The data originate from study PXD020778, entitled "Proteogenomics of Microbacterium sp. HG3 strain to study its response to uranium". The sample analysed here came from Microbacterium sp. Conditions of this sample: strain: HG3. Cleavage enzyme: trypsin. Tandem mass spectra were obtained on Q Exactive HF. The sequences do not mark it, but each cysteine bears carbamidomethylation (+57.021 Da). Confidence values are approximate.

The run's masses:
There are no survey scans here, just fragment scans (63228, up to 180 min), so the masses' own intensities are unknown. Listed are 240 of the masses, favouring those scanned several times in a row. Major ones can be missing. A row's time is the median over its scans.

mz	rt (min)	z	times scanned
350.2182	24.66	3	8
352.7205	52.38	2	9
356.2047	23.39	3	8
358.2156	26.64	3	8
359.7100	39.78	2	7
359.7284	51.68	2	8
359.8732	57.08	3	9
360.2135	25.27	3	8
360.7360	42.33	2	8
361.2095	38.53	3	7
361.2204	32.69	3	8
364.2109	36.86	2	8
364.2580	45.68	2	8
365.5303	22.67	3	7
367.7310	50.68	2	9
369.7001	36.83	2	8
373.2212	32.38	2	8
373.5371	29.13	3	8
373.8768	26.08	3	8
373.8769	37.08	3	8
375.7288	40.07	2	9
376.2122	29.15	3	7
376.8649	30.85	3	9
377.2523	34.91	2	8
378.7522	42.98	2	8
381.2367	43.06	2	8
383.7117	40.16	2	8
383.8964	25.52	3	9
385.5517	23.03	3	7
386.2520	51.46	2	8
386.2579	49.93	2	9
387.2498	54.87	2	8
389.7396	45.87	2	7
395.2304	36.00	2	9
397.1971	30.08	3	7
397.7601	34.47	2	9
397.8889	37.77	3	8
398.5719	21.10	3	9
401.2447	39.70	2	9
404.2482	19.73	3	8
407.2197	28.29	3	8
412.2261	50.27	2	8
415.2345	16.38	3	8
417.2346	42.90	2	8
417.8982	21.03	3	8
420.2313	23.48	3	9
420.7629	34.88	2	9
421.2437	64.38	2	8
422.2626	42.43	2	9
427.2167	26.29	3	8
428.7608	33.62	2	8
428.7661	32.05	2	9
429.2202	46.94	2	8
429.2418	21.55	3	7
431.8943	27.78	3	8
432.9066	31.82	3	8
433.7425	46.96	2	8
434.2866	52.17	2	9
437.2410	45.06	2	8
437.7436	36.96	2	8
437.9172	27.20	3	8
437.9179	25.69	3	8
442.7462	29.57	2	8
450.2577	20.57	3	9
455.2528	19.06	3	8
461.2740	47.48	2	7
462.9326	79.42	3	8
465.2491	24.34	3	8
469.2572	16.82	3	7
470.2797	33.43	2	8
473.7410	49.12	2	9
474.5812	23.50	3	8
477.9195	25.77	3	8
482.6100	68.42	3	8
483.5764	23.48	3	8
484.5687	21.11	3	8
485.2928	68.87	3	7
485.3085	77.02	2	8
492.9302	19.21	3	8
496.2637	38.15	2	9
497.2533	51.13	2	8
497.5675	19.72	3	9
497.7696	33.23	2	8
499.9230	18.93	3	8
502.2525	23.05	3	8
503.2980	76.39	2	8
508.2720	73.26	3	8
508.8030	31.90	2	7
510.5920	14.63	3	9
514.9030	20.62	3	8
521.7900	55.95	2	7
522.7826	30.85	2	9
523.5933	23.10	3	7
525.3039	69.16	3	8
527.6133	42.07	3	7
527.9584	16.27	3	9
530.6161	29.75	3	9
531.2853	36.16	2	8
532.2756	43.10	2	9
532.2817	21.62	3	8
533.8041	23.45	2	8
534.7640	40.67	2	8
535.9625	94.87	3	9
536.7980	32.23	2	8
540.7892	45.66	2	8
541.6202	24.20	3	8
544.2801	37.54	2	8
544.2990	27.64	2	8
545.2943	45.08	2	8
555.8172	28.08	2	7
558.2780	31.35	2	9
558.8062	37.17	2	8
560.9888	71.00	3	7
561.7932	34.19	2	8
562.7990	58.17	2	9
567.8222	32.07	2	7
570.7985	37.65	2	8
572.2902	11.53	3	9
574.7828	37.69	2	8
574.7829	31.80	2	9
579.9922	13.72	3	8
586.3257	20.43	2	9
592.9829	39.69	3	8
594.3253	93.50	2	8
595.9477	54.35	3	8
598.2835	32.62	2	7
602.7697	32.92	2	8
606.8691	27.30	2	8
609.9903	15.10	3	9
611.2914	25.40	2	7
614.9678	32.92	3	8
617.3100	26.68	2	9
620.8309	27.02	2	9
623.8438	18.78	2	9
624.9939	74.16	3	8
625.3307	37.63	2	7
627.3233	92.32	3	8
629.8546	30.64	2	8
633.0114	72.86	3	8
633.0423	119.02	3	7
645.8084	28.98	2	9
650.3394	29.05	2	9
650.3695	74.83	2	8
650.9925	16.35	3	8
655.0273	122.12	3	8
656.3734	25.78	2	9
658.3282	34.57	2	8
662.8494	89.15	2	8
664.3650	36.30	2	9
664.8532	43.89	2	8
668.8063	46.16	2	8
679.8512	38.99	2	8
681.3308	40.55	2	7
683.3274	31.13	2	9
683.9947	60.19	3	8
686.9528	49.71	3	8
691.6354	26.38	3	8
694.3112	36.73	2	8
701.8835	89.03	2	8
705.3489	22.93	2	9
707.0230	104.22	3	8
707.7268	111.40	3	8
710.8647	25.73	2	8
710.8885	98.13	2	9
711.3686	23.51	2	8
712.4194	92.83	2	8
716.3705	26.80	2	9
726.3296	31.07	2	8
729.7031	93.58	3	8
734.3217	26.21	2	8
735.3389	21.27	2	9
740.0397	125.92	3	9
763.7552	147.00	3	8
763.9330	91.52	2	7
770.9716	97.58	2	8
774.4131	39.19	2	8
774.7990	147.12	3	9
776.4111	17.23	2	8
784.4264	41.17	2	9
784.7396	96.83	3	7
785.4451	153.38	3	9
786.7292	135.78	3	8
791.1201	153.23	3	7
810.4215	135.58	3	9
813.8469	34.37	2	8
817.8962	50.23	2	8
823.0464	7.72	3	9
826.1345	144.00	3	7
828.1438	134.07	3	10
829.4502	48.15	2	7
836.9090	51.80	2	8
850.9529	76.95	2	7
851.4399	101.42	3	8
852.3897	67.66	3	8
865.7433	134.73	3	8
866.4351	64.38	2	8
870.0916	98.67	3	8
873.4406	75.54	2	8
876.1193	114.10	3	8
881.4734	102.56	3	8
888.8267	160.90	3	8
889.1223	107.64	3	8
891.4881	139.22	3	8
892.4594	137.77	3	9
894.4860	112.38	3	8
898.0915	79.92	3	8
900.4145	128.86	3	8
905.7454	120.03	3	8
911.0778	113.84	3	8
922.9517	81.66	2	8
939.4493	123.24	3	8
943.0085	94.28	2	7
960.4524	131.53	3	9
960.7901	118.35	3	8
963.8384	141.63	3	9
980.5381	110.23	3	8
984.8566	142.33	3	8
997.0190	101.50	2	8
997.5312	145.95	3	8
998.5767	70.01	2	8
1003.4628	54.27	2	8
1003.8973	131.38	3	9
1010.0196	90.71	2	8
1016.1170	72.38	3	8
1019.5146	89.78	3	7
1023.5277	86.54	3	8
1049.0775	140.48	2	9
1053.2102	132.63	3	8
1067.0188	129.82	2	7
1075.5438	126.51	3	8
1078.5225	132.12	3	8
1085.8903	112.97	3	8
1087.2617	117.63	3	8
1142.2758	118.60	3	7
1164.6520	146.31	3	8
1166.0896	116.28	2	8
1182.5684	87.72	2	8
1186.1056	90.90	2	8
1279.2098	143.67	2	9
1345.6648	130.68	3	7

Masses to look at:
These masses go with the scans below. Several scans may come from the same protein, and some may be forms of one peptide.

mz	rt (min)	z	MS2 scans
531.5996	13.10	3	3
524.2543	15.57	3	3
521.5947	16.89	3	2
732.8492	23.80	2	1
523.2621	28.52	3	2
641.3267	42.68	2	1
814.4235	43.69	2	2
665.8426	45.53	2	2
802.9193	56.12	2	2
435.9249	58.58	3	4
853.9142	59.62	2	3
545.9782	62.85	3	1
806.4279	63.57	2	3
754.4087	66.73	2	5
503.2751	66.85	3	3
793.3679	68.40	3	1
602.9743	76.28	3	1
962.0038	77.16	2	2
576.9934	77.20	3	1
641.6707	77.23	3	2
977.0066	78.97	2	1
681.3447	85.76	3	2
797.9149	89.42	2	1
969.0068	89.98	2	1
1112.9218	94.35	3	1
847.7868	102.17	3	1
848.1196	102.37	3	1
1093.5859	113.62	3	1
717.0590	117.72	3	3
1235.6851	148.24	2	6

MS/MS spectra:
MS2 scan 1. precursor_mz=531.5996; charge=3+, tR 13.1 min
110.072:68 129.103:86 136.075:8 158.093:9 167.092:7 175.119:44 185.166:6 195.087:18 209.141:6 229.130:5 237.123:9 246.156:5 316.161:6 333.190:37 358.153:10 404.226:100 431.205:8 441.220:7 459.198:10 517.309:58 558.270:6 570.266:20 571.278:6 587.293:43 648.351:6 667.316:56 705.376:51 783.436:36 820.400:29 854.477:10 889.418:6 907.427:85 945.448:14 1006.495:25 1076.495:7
Explained peaks:
y1 175.119
y2 246.156
y3 333.190
y4 404.226
y5 517.309
y6 648.351
y7 705.376
y8 820.400
y9 907.427
y10 1006.495
b5 587.293
b9 945.448
b10 1076.495
y1-NH3 158.093
y2-NH3 229.130
y3-NH3 316.161
y9-H2O 889.418
b5-NH3 570.266
internal GH-CO 167.092
internal GH 195.087
internal YGH 358.153
internal TYGH 459.198
immonium H 110.072
immonium Y 136.075
Best match: KTYGHVSDGMIASAR
Est. probability: 0.99
From: Phenylalanine--tRNA ligase beta subunit (pheT, A0AAJ5VDG8, Microbacterium maritypicum)
Likely also present: VLRELGDAAPEHER (3+), giving y3 441.220, y5 667.316, b7 783.436, b8 854.477

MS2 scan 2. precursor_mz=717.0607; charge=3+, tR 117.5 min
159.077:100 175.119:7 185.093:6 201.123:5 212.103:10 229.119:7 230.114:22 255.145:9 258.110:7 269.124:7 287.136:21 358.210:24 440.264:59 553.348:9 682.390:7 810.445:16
Explained peaks:
y1 175.119
y4 440.264
y5 553.348
y6 682.390
y7 810.445
b2 159.077
b3 230.114
b4 287.136
y2-NH3 255.145
b3-H2O 212.103
b4-H2O 269.124
internal VE-CO 201.123
internal VE 229.119
internal QE 258.110
Best match: TGAGVEDLLDRLVQEIPAPR
Est. probability: 0.90

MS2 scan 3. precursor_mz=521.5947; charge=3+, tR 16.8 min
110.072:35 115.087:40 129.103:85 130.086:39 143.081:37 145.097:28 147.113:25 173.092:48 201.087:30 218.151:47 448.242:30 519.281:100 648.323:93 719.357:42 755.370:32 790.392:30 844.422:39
Explained peaks:
y1 147.113
y2 218.151
y4 448.242
y5 519.281
y6 648.323
y7 719.357
y8 790.392
b8 844.422
y1-H2O 129.103
y1-NH3 130.086
b7-H2O 755.370
internal AA-CO 115.087
internal AA 143.081
internal TA-CO 145.097
internal TA 173.092
internal AE 201.087
Best match: ADDRTLTAAEATEAK
Est. probability: 0.99
From: a variant or close relative of Phenylalanine--tRNA ligase beta subunit (pheT, A0AAJ5VDG8, Microbacterium maritypicum)

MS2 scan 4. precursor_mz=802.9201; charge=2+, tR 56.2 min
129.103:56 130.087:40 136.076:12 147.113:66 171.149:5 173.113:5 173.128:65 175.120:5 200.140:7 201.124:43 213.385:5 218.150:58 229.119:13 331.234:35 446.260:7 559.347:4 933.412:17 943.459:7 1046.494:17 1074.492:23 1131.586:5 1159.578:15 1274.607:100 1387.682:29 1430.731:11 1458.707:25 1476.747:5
Explained peaks:
y1 147.113
y2 218.150
y3 331.234
y4 446.260
y5 559.347
b2 201.124
b9 933.412
b10 1046.494
b11 1159.578
b12 1274.607
b13 1387.682
y1-H2O 129.103
y1-NH3 130.087
y2-H2O 200.140
a2 173.128
a11 1131.586
internal LD 229.119
Best match: TVMSGRGDELLDLAK
Est. probability: 0.99
From: Pyruvate dehydrogenase [ubiquinone] (poxB, A0A4Y4B5I4, Microbacterium maritypicum)

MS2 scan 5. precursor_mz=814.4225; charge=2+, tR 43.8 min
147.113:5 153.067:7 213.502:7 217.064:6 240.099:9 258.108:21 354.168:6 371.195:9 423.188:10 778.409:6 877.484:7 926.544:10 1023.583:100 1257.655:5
Explained peaks:
y1 147.113
y9 926.544
y10 1023.583
y12 1257.655
b2 258.108
b3 371.195
b2-H2O 240.099
b3-NH3 354.168
Best match: QELSM[Oxidation]PPAIEAAQVK
Est. probability: 0.90
From: Pyruvate dehydrogenase [ubiquinone] (poxB, A0A4Y4B5I4, Microbacterium maritypicum)

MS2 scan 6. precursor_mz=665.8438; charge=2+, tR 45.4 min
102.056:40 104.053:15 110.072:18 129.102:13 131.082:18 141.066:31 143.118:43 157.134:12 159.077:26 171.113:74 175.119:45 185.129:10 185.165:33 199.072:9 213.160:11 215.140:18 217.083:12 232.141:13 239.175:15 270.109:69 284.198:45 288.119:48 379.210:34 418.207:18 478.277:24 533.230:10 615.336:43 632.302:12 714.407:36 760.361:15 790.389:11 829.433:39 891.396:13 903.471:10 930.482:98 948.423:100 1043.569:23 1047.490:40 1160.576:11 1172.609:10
Explained peaks:
y1 175.119
y2 232.141
y3 379.210
y4 478.277
y5 615.336
y6 714.407
y7 829.433
y8 930.482
y9 1043.569
y10 1172.609
b2 159.077
b3 288.119
b2-H2O 141.066
b3-H2O 270.109
a2 131.082
internal SE-H2O 199.072
internal IT 215.140
internal SE 217.083
immonium E 102.056
immonium H 110.072
Best match: ASEITDVHVFGR
Est. probability: 0.99

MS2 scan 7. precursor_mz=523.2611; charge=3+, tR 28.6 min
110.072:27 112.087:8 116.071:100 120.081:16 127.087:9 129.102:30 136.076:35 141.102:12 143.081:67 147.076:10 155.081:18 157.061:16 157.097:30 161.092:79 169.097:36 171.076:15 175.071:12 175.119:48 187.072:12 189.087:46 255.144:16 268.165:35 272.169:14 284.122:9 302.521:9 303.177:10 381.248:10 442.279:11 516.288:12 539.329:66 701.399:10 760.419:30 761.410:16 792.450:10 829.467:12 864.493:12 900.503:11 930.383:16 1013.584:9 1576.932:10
Explained peaks:
y1 175.119
y2 272.169
y4 442.279
y5 539.329
y8 864.493
b2 189.087
b8 930.383
y2-NH3 255.144
b2-H2O 171.076
a2 161.092
internal VPA 268.165
immonium R-NH3 112.087
Best match: STDDERPEVPAVPR
Est. probability: 0.99
From: SbsA Ig-like domain-containing protein (MLI01_21550, A0A4Y4BA20, Microbacterium maritypicum)

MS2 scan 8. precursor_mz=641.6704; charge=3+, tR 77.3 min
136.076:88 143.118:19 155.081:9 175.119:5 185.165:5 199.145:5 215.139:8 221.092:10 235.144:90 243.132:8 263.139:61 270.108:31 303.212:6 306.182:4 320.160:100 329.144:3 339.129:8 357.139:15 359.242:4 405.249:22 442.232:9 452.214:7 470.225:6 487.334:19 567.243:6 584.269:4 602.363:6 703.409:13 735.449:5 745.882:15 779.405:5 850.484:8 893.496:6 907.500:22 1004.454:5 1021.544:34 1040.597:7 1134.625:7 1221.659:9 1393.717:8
Explained peaks:
y2 303.212
y4 487.334
y5 602.363
y6 703.409
y7 850.484
y8 907.500
y9 1021.544
y10 1134.625
y11 1221.659
y13 1393.717
y14++ 745.882
b2 263.139
b3 320.160
a2 235.144
internal PG 155.081
internal YG 221.092
internal PGD 270.108
internal PGDS 357.139
internal PGDSL 470.225
internal PGDSLN 584.269
immonium Y 136.076
Best match: VYGIPGDSLNGFTDALRK
Est. probability: 0.50
Could also be: VYGLPGDSLNGFTDALRK (prob. 0.50)
From: Pyruvate dehydrogenase [ubiquinone] (poxB, A0A4Y4B5I4, Microbacterium maritypicum)

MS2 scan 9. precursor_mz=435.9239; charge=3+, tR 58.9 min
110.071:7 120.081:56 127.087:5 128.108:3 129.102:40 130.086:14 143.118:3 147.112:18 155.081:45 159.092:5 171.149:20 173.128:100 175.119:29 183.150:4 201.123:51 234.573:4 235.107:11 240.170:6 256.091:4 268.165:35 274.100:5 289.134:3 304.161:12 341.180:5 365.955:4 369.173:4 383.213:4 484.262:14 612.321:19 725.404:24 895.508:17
Explained peaks:
y1 175.119
y3 383.213
y4 484.262
y5 612.321
y6 725.404
y8 895.508
b2 201.123
a2 173.128
internal PG-CO 127.087
internal PG 155.081
internal IPG 268.165
immonium H 110.071
Best match: SLIPGLLQTAHR
Est. probability: 0.90
From: Phenylalanine--tRNA ligase beta subunit (pheT, A0AAJ5VDG8, Microbacterium maritypicum)

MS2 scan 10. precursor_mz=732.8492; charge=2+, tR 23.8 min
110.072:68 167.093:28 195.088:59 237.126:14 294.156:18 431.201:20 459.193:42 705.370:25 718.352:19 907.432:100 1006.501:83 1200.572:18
Relative to scan 1, the neutral mass is about 128.09 Da lighter. Shared peaks include scan 1's y7, y9 and y10. Shifted by that mass: that scan's b5 to 459.193 (b4 here).
Explained peaks:
y7 705.370
y9 907.432
y10 1006.501
y12 1200.572
b4 459.193
a2 237.126
a4 431.201
internal GH-CO 167.093
internal GH 195.088
internal GHV 294.156
immonium H 110.072
Best match: TYGHVSDGMIASAR
Est. probability: 0.90
From: Phenylalanine--tRNA ligase beta subunit (pheT, A0AAJ5VDG8, Microbacterium maritypicum)

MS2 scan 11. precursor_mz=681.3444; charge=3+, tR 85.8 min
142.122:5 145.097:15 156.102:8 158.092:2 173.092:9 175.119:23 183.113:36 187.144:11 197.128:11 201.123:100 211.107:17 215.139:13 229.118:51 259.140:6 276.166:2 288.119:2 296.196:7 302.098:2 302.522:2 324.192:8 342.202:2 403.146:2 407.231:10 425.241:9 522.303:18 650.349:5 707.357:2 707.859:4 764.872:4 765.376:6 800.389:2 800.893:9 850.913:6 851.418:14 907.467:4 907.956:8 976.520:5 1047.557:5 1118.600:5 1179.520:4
Explained peaks:
y1 175.119
y2 276.166
y4 522.303
y12++ 707.357
y13++ 764.872
y14++ 800.389
y15++ 850.913
b2 229.118
b3 342.202
y1-NH3 158.092
y2-NH3 259.140
y8-NH3 976.520
y9-NH3 1047.557
y10-NH3 1118.600
b2-H2O 211.107
b3-H2O 324.192
b4-H2O 425.241
a2 201.123
internal TA-CO 145.097
internal TA 173.092
internal IT-CO 187.144
internal IT-H2O 197.128
internal IT 215.139
internal TAD 288.119
internal ADD 302.098
internal TADD 403.146
y13++ iso1 765.376
Best match: EVITADDYAASLRDFVTR
Est. probability: 0.90

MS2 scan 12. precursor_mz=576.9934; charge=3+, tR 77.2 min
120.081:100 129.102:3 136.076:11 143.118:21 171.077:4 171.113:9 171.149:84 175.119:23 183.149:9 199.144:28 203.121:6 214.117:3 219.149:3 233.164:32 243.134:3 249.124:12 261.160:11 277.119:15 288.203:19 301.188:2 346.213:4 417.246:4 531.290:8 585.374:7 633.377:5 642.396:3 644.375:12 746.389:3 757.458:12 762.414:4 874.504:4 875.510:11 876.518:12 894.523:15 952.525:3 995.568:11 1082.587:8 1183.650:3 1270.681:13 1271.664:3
Explained peaks:
y1 175.119
y2 288.203
y3 417.246
y4 531.290
y5 644.375
y6 757.458
y7 894.523
y8 995.568
y9 1082.587
y10 1183.650
y11 1270.681
b2 199.144
b3 346.213
a2 171.149
internal FL-CO 233.164
internal EL 243.134
internal FL 261.160
immonium F 120.081
Best match: VVFLSTSTHLLNELR
Est. probability: 0.99

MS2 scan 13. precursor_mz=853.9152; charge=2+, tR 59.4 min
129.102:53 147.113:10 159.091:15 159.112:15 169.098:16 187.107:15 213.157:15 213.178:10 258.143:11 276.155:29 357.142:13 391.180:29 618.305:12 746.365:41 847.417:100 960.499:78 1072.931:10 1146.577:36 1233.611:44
Explained peaks:
y1 147.113
y2 276.155
y3 391.180
y5 618.305
y7 746.365
y8 847.417
y9 960.499
y10 1146.577
y11 1233.611
b2 187.107
y1-H2O 129.102
y2-H2O 258.143
b2-H2O 169.098
a2 159.112
immonium W 159.091
Best match: VSEGTSWITGANIDEK
Est. probability: 0.99

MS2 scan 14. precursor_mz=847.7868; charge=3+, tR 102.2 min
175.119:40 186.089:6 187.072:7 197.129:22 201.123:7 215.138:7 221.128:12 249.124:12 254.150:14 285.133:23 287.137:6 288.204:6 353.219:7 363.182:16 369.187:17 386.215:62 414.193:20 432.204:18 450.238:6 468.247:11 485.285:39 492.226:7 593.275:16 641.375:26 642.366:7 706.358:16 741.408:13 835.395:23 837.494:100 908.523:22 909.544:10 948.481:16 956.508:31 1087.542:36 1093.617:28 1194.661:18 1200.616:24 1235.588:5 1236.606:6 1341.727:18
Explained peaks:
y1 175.119
y3 386.215
y4 485.285
y6 641.375
y8 837.494
y9 908.523
y11 1093.617
y12 1194.661
y13 1341.727
b2 285.133
b3 432.204
b6 741.408
b9 956.508
b10 1087.542
b11 1200.616
y3-NH3 369.187
b3-H2O 414.193
internal GQ 186.089
internal PV 197.129
internal FT-CO 221.128
internal FT 249.124
internal PVG 254.150
internal TGQ 287.137
internal PVGV 353.219
Best match: HFFPLVSGAMIFTGQAPVGVVPNR
Est. probability: 0.99

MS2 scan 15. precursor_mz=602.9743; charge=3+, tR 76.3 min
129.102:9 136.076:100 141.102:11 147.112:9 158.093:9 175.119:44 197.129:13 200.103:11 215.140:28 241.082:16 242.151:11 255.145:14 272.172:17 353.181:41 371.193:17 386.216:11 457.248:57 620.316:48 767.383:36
Explained peaks:
y1 175.119
y2 272.172
y3 386.216
y4 457.248
y5 620.316
y6 767.383
b3 371.193
y1-NH3 158.093
y2-NH3 255.145
b3-H2O 353.181
a2 215.140
internal AQ 200.103
internal LQ 242.151
immonium Y 136.076
Best match: ELQLVEAQEFYANPR
Est. probability: 0.99

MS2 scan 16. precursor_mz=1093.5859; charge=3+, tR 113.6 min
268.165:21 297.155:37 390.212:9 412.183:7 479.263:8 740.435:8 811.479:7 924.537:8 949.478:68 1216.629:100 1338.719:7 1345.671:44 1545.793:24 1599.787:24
Explained peaks:
y4 390.212
y9 949.478
y12 1216.629
y13 1345.671
y15 1545.793
b7 740.435
b8 811.479
b9 924.537
b13 1338.719
internal PAV 268.165
internal PAQ 297.155
internal DPAQ 412.183
Best match: VILTANQALADIDPAQVTVEPAVPFTVDASGR
Est. probability: 0.90
From: SbsA Ig-like domain-containing protein (MLI01_21550, A0A4Y4BA20, Microbacterium maritypicum)

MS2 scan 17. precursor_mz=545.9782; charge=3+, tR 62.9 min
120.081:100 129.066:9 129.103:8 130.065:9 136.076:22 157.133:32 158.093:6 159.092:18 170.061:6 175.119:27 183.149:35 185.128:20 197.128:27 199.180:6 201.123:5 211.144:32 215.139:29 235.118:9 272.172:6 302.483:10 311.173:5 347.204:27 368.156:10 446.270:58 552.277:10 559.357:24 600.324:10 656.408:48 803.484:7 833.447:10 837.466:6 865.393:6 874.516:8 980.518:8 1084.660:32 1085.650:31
Explained peaks:
y1 175.119
y3 347.204
y4 446.270
y5 559.357
y6 656.408
y7 803.484
y8 874.516
y10 1084.660
b2 185.128
b5 552.277
b8 833.447
b9 980.518
y1-NH3 158.093
a2 157.133
internal PL-CO 183.149
internal PL 211.144
internal HP 235.118
internal TEH 368.156
immonium F 120.081
Best match: IATEHPLAFPLVATR
Est. probability: 0.99

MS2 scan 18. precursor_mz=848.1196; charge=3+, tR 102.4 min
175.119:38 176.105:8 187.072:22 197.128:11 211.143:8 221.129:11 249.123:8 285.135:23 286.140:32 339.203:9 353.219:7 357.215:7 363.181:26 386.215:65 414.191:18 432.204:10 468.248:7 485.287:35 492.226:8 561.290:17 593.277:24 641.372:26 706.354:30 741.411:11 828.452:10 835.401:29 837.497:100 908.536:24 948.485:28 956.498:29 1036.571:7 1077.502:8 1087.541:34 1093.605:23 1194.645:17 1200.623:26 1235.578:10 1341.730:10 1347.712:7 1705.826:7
Explained peaks:
y1 175.119
y3 386.215
y4 485.287
y6 641.372
y8 837.497
y9 908.536
y11 1093.605
y12 1194.645
y13 1341.730
b2 285.135
b3 432.204
b6 741.411
b7 828.452
b9 956.498
b10 1087.541
b11 1200.623
b12 1347.712
b3-H2O 414.191
internal PV 197.128
internal PL 211.143
internal FT-CO 221.129
internal FT 249.123
internal PVGV 353.219
internal LVSG 357.215
Best match: HFFPLVSGAMIFTGQAPVGVVPNR at M+1
Est. probability: 0.99

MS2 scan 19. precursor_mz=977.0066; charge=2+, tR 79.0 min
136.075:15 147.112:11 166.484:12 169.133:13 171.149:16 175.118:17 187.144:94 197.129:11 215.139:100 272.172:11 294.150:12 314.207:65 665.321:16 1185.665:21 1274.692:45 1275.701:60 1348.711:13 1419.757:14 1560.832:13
Explained peaks:
y1 147.112
y2 294.150
y5 665.321
b2 215.139
b3 314.207
b2-H2O 197.129
a2 187.144
Best match: TIVVNNSSLNFVELEM[Oxidation]K
Est. probability: 0.90
From: Pyruvate dehydrogenase [ubiquinone] (poxB, A0A4Y4B5I4, Microbacterium maritypicum)

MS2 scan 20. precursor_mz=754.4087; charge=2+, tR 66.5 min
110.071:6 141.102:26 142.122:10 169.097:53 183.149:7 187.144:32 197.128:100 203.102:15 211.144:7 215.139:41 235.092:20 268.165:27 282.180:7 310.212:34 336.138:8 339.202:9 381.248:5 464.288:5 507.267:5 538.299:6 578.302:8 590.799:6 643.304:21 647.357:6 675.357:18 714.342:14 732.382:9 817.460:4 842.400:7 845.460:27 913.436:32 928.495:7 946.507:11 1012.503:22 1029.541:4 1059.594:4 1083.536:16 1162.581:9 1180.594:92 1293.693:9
Explained peaks:
y2 235.092
y3 336.138
y6 643.304
y7 714.342
y8 842.400
y9 913.436
y10 1012.503
y11 1083.536
y12 1180.594
y12++ 590.799
b2 215.139
b11 1059.594
y12-H2O 1162.581
b2-H2O 197.128
b3-H2O 310.212
a2 187.144
internal PA-CO 141.102
internal PA 169.097
internal LP-CO 183.149
internal TT 203.102
internal LP 211.144
internal PAV 268.165
internal LPA 282.180
internal PAVA 339.202
internal LPAV 381.248
internal PAVAQA 538.299
immonium H 110.071
Best match: ITLPAVAQAHGLTTD
Est. probability: 0.99

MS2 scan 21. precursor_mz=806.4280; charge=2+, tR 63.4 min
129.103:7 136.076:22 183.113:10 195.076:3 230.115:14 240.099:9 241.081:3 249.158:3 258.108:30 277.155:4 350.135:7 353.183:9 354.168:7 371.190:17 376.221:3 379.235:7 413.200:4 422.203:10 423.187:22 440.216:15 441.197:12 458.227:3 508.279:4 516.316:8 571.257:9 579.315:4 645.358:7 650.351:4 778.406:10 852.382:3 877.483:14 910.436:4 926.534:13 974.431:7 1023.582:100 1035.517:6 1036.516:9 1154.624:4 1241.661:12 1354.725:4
Relative to scan 5, the neutral mass is about 15.99 Da lighter. Shared peaks include that scan's b2, b3, y9 and y10. Shifted by that mass: that scan's y12 to 1241.661.
Explained peaks:
y5 516.316
y6 645.358
y9 926.534
y10 1023.582
y11 1154.624
y12 1241.661
y13 1354.725
b2 258.108
b3 371.190
b4 458.227
y1-H2O 129.103
b2-H2O 240.099
b2-NH3 241.081
b3-H2O 353.183
b3-NH3 354.168
b4-H2O 440.216
b4-NH3 441.197
b5-H2O 571.257
a2 230.115
internal PPAI 379.235
internal PPAIE 508.279
internal PPAIEA 579.315
Best match: QELSMPPAIEAAQVK
Est. probability: 0.99
From: Pyruvate dehydrogenase [ubiquinone] (poxB, A0A4Y4B5I4, Microbacterium maritypicum)

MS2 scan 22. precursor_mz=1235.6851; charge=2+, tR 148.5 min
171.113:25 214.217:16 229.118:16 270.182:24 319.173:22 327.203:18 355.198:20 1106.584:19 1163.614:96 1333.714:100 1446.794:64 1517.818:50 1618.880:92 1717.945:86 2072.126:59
Explained peaks:
y3 319.173
y10 1106.584
y11 1163.614
y13 1333.714
y14 1446.794
y15 1517.818
y16 1618.880
y17 1717.945
y21 2072.126
b2 171.113
b3 270.182
internal VE 229.118
internal PGTV 355.198
Best match: GIVEPGTVVTALVAGGEEVFLLGSR
Est. probability: 0.90
From: Transcription elongation factor GreA (greA, A0A4Y4B593, Microbacterium maritypicum)

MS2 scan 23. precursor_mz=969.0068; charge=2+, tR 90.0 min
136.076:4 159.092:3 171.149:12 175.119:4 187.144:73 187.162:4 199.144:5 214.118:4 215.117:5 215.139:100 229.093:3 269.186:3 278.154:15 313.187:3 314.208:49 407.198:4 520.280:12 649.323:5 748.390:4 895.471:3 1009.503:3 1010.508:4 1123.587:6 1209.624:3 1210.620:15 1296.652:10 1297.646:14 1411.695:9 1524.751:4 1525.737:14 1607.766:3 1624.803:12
Against scan 19, this peptide measures about 16.00 Da lighter. Recurring here: scan 19's b2 and b3. Moved by the same mass: that scan's y2 to 278.154, y5 to 649.323.
Explained peaks:
y2 278.154
y3 407.198
y4 520.280
y5 649.323
y6 748.390
y8 1009.503
y10 1209.624
y11 1296.652
y13 1524.751
b2 215.139
b3 314.208
a2 187.144
internal VV-CO 171.149
internal VV 199.144
internal VN 214.118
internal NN 229.093
internal VVN 313.187
y8 iso1 1010.508
y11 iso1 1297.646
Best match: TIVVNNSSLNFVELEMK
Est. probability: 0.99
From: Pyruvate dehydrogenase [ubiquinone] (poxB, A0A4Y4B5I4, Microbacterium maritypicum)

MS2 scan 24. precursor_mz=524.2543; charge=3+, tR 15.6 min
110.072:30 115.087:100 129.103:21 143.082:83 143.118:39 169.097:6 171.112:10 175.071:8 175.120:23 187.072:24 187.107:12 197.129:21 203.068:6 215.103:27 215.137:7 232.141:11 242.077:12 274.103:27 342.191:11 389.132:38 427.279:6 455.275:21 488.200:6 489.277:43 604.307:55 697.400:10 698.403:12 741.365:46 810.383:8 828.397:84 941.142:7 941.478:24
Explained peaks:
y1 175.120
y2 232.141
y5 489.277
y6 604.307
y7 741.365
y8 828.397
y9 941.478
b2 143.082
y8-H2O 810.383
a2 115.087
internal AV-CO 143.118
internal AV 171.112
internal DS-CO 175.071
internal GE 187.072
internal VD-CO 187.107
internal DS 203.068
internal VD 215.103
internal SGE 274.103
internal DSGE 389.132
immonium H 110.072
Best match: AAVDSGEISHDSAVGR
Est. probability: 0.99

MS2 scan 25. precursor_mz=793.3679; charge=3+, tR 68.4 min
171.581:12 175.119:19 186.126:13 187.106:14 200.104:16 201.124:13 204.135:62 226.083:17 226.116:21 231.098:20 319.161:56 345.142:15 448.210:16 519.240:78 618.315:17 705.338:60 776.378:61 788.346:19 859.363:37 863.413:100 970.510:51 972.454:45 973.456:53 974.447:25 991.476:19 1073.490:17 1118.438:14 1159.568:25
Explained peaks:
y2 204.135
y3 319.161
y4 448.210
y5 519.240
y6 618.315
y7 705.338
y8 776.378
y9 863.413
y10 991.476
b6 788.346
b7 859.363
b8 972.454
b9 1073.490
y2-H2O 186.126
y2-NH3 187.106
y10-H2O 973.456
y10-NH3 974.447
internal AQ 200.104
internal TE 231.098
internal TEN 345.142
Best match: KWDGWDALTENAQSASVAEDGK
Est. probability: 0.99

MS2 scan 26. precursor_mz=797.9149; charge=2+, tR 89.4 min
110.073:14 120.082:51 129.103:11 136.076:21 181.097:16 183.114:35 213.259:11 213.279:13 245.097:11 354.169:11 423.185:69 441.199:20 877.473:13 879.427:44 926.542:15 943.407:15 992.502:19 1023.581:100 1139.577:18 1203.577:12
Relative to scan 21, this peptide measures about 17.03 Da lighter. Recurring here: that scan's y9 and y10. Shifted by that mass: that scan's b3 to 354.169, b4 to 441.199.
Explained peaks:
y9 926.542
y10 1023.581
b3 354.169
b4 441.199
y1-H2O 129.103
b4-H2O 423.185
b12-H2O 1203.577
Best match: [Gln->pyro-Glu]-QELSMPPAIEAAQVK
Est. probability: 0.90
From: Pyruvate dehydrogenase [ubiquinone] (poxB, A0A4Y4B5I4, Microbacterium maritypicum)

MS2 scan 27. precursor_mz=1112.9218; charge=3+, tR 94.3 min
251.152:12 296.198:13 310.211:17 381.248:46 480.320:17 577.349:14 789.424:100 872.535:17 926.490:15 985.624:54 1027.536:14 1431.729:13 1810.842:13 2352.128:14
Explained peaks:
y6 789.424
y7 926.490
y8 1027.536
b3 296.198
b5 480.320
b9 872.535
b10 985.624
internal HI 251.152
internal PVL 310.211
internal PVLA 381.248
Best match: VPVLAIAAHIPTTEIGTGYFQETHPQELFR at M+1
Est. probability: 0.75
Could also be: VPVLAIAAHIPTTEIGTGYFQ[Deamidated]ETHPQELFR (prob. 0.15)
From: Pyruvate dehydrogenase [ubiquinone] (poxB, A0A4Y4B5I4, Microbacterium maritypicum)

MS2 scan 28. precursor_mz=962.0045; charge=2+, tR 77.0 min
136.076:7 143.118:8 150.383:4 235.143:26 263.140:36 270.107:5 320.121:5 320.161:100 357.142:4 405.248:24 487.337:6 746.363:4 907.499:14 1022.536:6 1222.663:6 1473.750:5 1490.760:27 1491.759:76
Explained peaks:
y4 487.337
y8 907.499
y14 1490.760
b2 263.140
b3 320.161
a2 235.143
internal PGD 270.107
internal PGDS 357.142
immonium Y 136.076
Best match: VYGIPGDSLNGFTDALRK
Est. probability: 0.45
Could also be: VYGLPGDSLNGFTDALRK (prob. 0.45)
From: Pyruvate dehydrogenase [ubiquinone] (poxB, A0A4Y4B5I4, Microbacterium maritypicum)

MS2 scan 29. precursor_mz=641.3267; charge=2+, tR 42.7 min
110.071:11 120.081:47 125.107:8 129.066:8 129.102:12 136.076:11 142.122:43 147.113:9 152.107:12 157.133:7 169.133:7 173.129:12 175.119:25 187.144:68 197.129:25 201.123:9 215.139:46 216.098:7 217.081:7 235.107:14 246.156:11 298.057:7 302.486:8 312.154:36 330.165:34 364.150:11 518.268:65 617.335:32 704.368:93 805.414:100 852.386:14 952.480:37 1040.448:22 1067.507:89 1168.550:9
Explained peaks:
y1 175.119
y5 518.268
y6 617.335
y7 704.368
y8 805.414
y9 952.480
y10 1067.507
y11 1168.550
b2 215.139
b3 330.165
b2-H2O 197.129
b3-H2O 312.154
a2 187.144
internal NT 216.098
internal TD 217.081
internal TDF 364.150
immonium F 120.081
Best match: LTDFTSVANTGR
Est. probability: 0.99

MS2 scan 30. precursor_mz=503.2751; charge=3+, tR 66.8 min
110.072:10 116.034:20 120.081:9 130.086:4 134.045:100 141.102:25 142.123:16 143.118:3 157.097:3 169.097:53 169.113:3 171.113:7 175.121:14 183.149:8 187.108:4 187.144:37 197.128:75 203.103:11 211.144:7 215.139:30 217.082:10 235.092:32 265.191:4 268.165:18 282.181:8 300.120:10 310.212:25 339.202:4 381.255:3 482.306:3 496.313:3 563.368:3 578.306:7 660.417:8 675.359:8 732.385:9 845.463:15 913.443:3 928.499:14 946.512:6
The same neutral mass as scan 20, in a different charge state and at about the same time. Shared peaks include scan 20's b2, y2 and y9.
Explained peaks:
y1 134.045
y2 235.092
y9 913.443
b2 215.139
b5 496.313
y1-H2O 116.034
y2-H2O 217.082
b2-H2O 197.128
b3-H2O 310.212
a2 187.144
internal PA-CO 141.102
internal AV-CO 143.118
internal PA 169.097
internal AV 171.113
internal LP-CO 183.149
internal TT 203.103
internal LP 211.144
internal PAV 268.165
internal LPA 282.181
internal PAVA 339.202
immonium H 110.072
Best match: ITLPAVAQAHGLTTD
Est. probability: 0.90

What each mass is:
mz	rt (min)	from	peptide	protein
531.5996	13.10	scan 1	KTYGHVSDGMIASAR	pheT
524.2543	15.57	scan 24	AAVDSGEISHDSAVGR	-
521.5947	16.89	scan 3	ADDRTLTAAEATEAK	a variant or close relative of pheT
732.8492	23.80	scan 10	TYGHVSDGMIASAR	pheT
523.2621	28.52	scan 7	STDDERPEVPAVPR	SbsA Ig-like domain-containing protein (A0A4Y4BA20)
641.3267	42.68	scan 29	LTDFTSVANTGR	-
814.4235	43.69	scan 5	QELSM[Oxidation]PPAIEAAQVK	poxB
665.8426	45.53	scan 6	ASEITDVHVFGR	-
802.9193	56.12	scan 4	TVMSGRGDELLDLAK	poxB
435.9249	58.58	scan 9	SLIPGLLQTAHR	pheT
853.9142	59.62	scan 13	VSEGTSWITGANIDEK	-
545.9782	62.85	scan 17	IATEHPLAFPLVATR	-
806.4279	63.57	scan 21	QELSMPPAIEAAQVK	poxB
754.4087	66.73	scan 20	ITLPAVAQAHGLTTD	-
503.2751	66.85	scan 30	ITLPAVAQAHGLTTD	-
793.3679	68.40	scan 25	KWDGWDALTENAQSASVAEDGK	-
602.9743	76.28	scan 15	ELQLVEAQEFYANPR	-
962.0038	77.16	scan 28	VYGIPGDSLNGFTDALRK (I or L uncertain)	poxB
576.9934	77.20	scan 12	VVFLSTSTHLLNELR	-
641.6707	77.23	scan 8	VYGIPGDSLNGFTDALRK (I or L uncertain)	poxB
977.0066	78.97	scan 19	TIVVNNSSLNFVELEM[Oxidation]K	poxB
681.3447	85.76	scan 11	EVITADDYAASLRDFVTR	-
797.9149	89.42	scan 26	[Gln->pyro-Glu]-QELSMPPAIEAAQVK	poxB
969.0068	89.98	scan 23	TIVVNNSSLNFVELEMK	poxB
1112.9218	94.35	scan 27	VPVLAIAAHIPTTEIGTGYFQETHPQELFR at M+1 (uncertain)	poxB
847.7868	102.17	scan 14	HFFPLVSGAMIFTGQAPVGVVPNR	-
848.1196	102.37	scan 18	HFFPLVSGAMIFTGQAPVGVVPNR at M+1	-
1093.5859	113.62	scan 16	VILTANQALADIDPAQVTVEPAVPFTVDASGR	SbsA Ig-like domain-containing protein (A0A4Y4BA20)
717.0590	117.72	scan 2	TGAGVEDLLDRLVQEIPAPR	-
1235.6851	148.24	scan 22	GIVEPGTVVTALVAGGEEVFLLGSR	greA

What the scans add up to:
- Scans 1, 3, 9 and 10: 4 peptides of Phenylalanine--tRNA ligase beta subunit (pheT, A0AAJ5VDG8, Microbacterium maritypicum) or of its close relatives.
- Scans 4, 5, 8, 19, 21, 23, 26, 27 and 28: 5 peptides of Pyruvate dehydrogenase [ubiquinone] (poxB, A0A4Y4B5I4, Microbacterium maritypicum). These scans cover residues 20-37, 92-121, 455-471, 530-544 and 553-567 of its 574 residues.
- Scans 7 and 16: 2 peptides of SbsA Ig-like domain-containing protein (MLI01_21550, A0A4Y4BA20, Microbacterium maritypicum). These scans cover residues 2-15 and 230-261 of its 633 residues.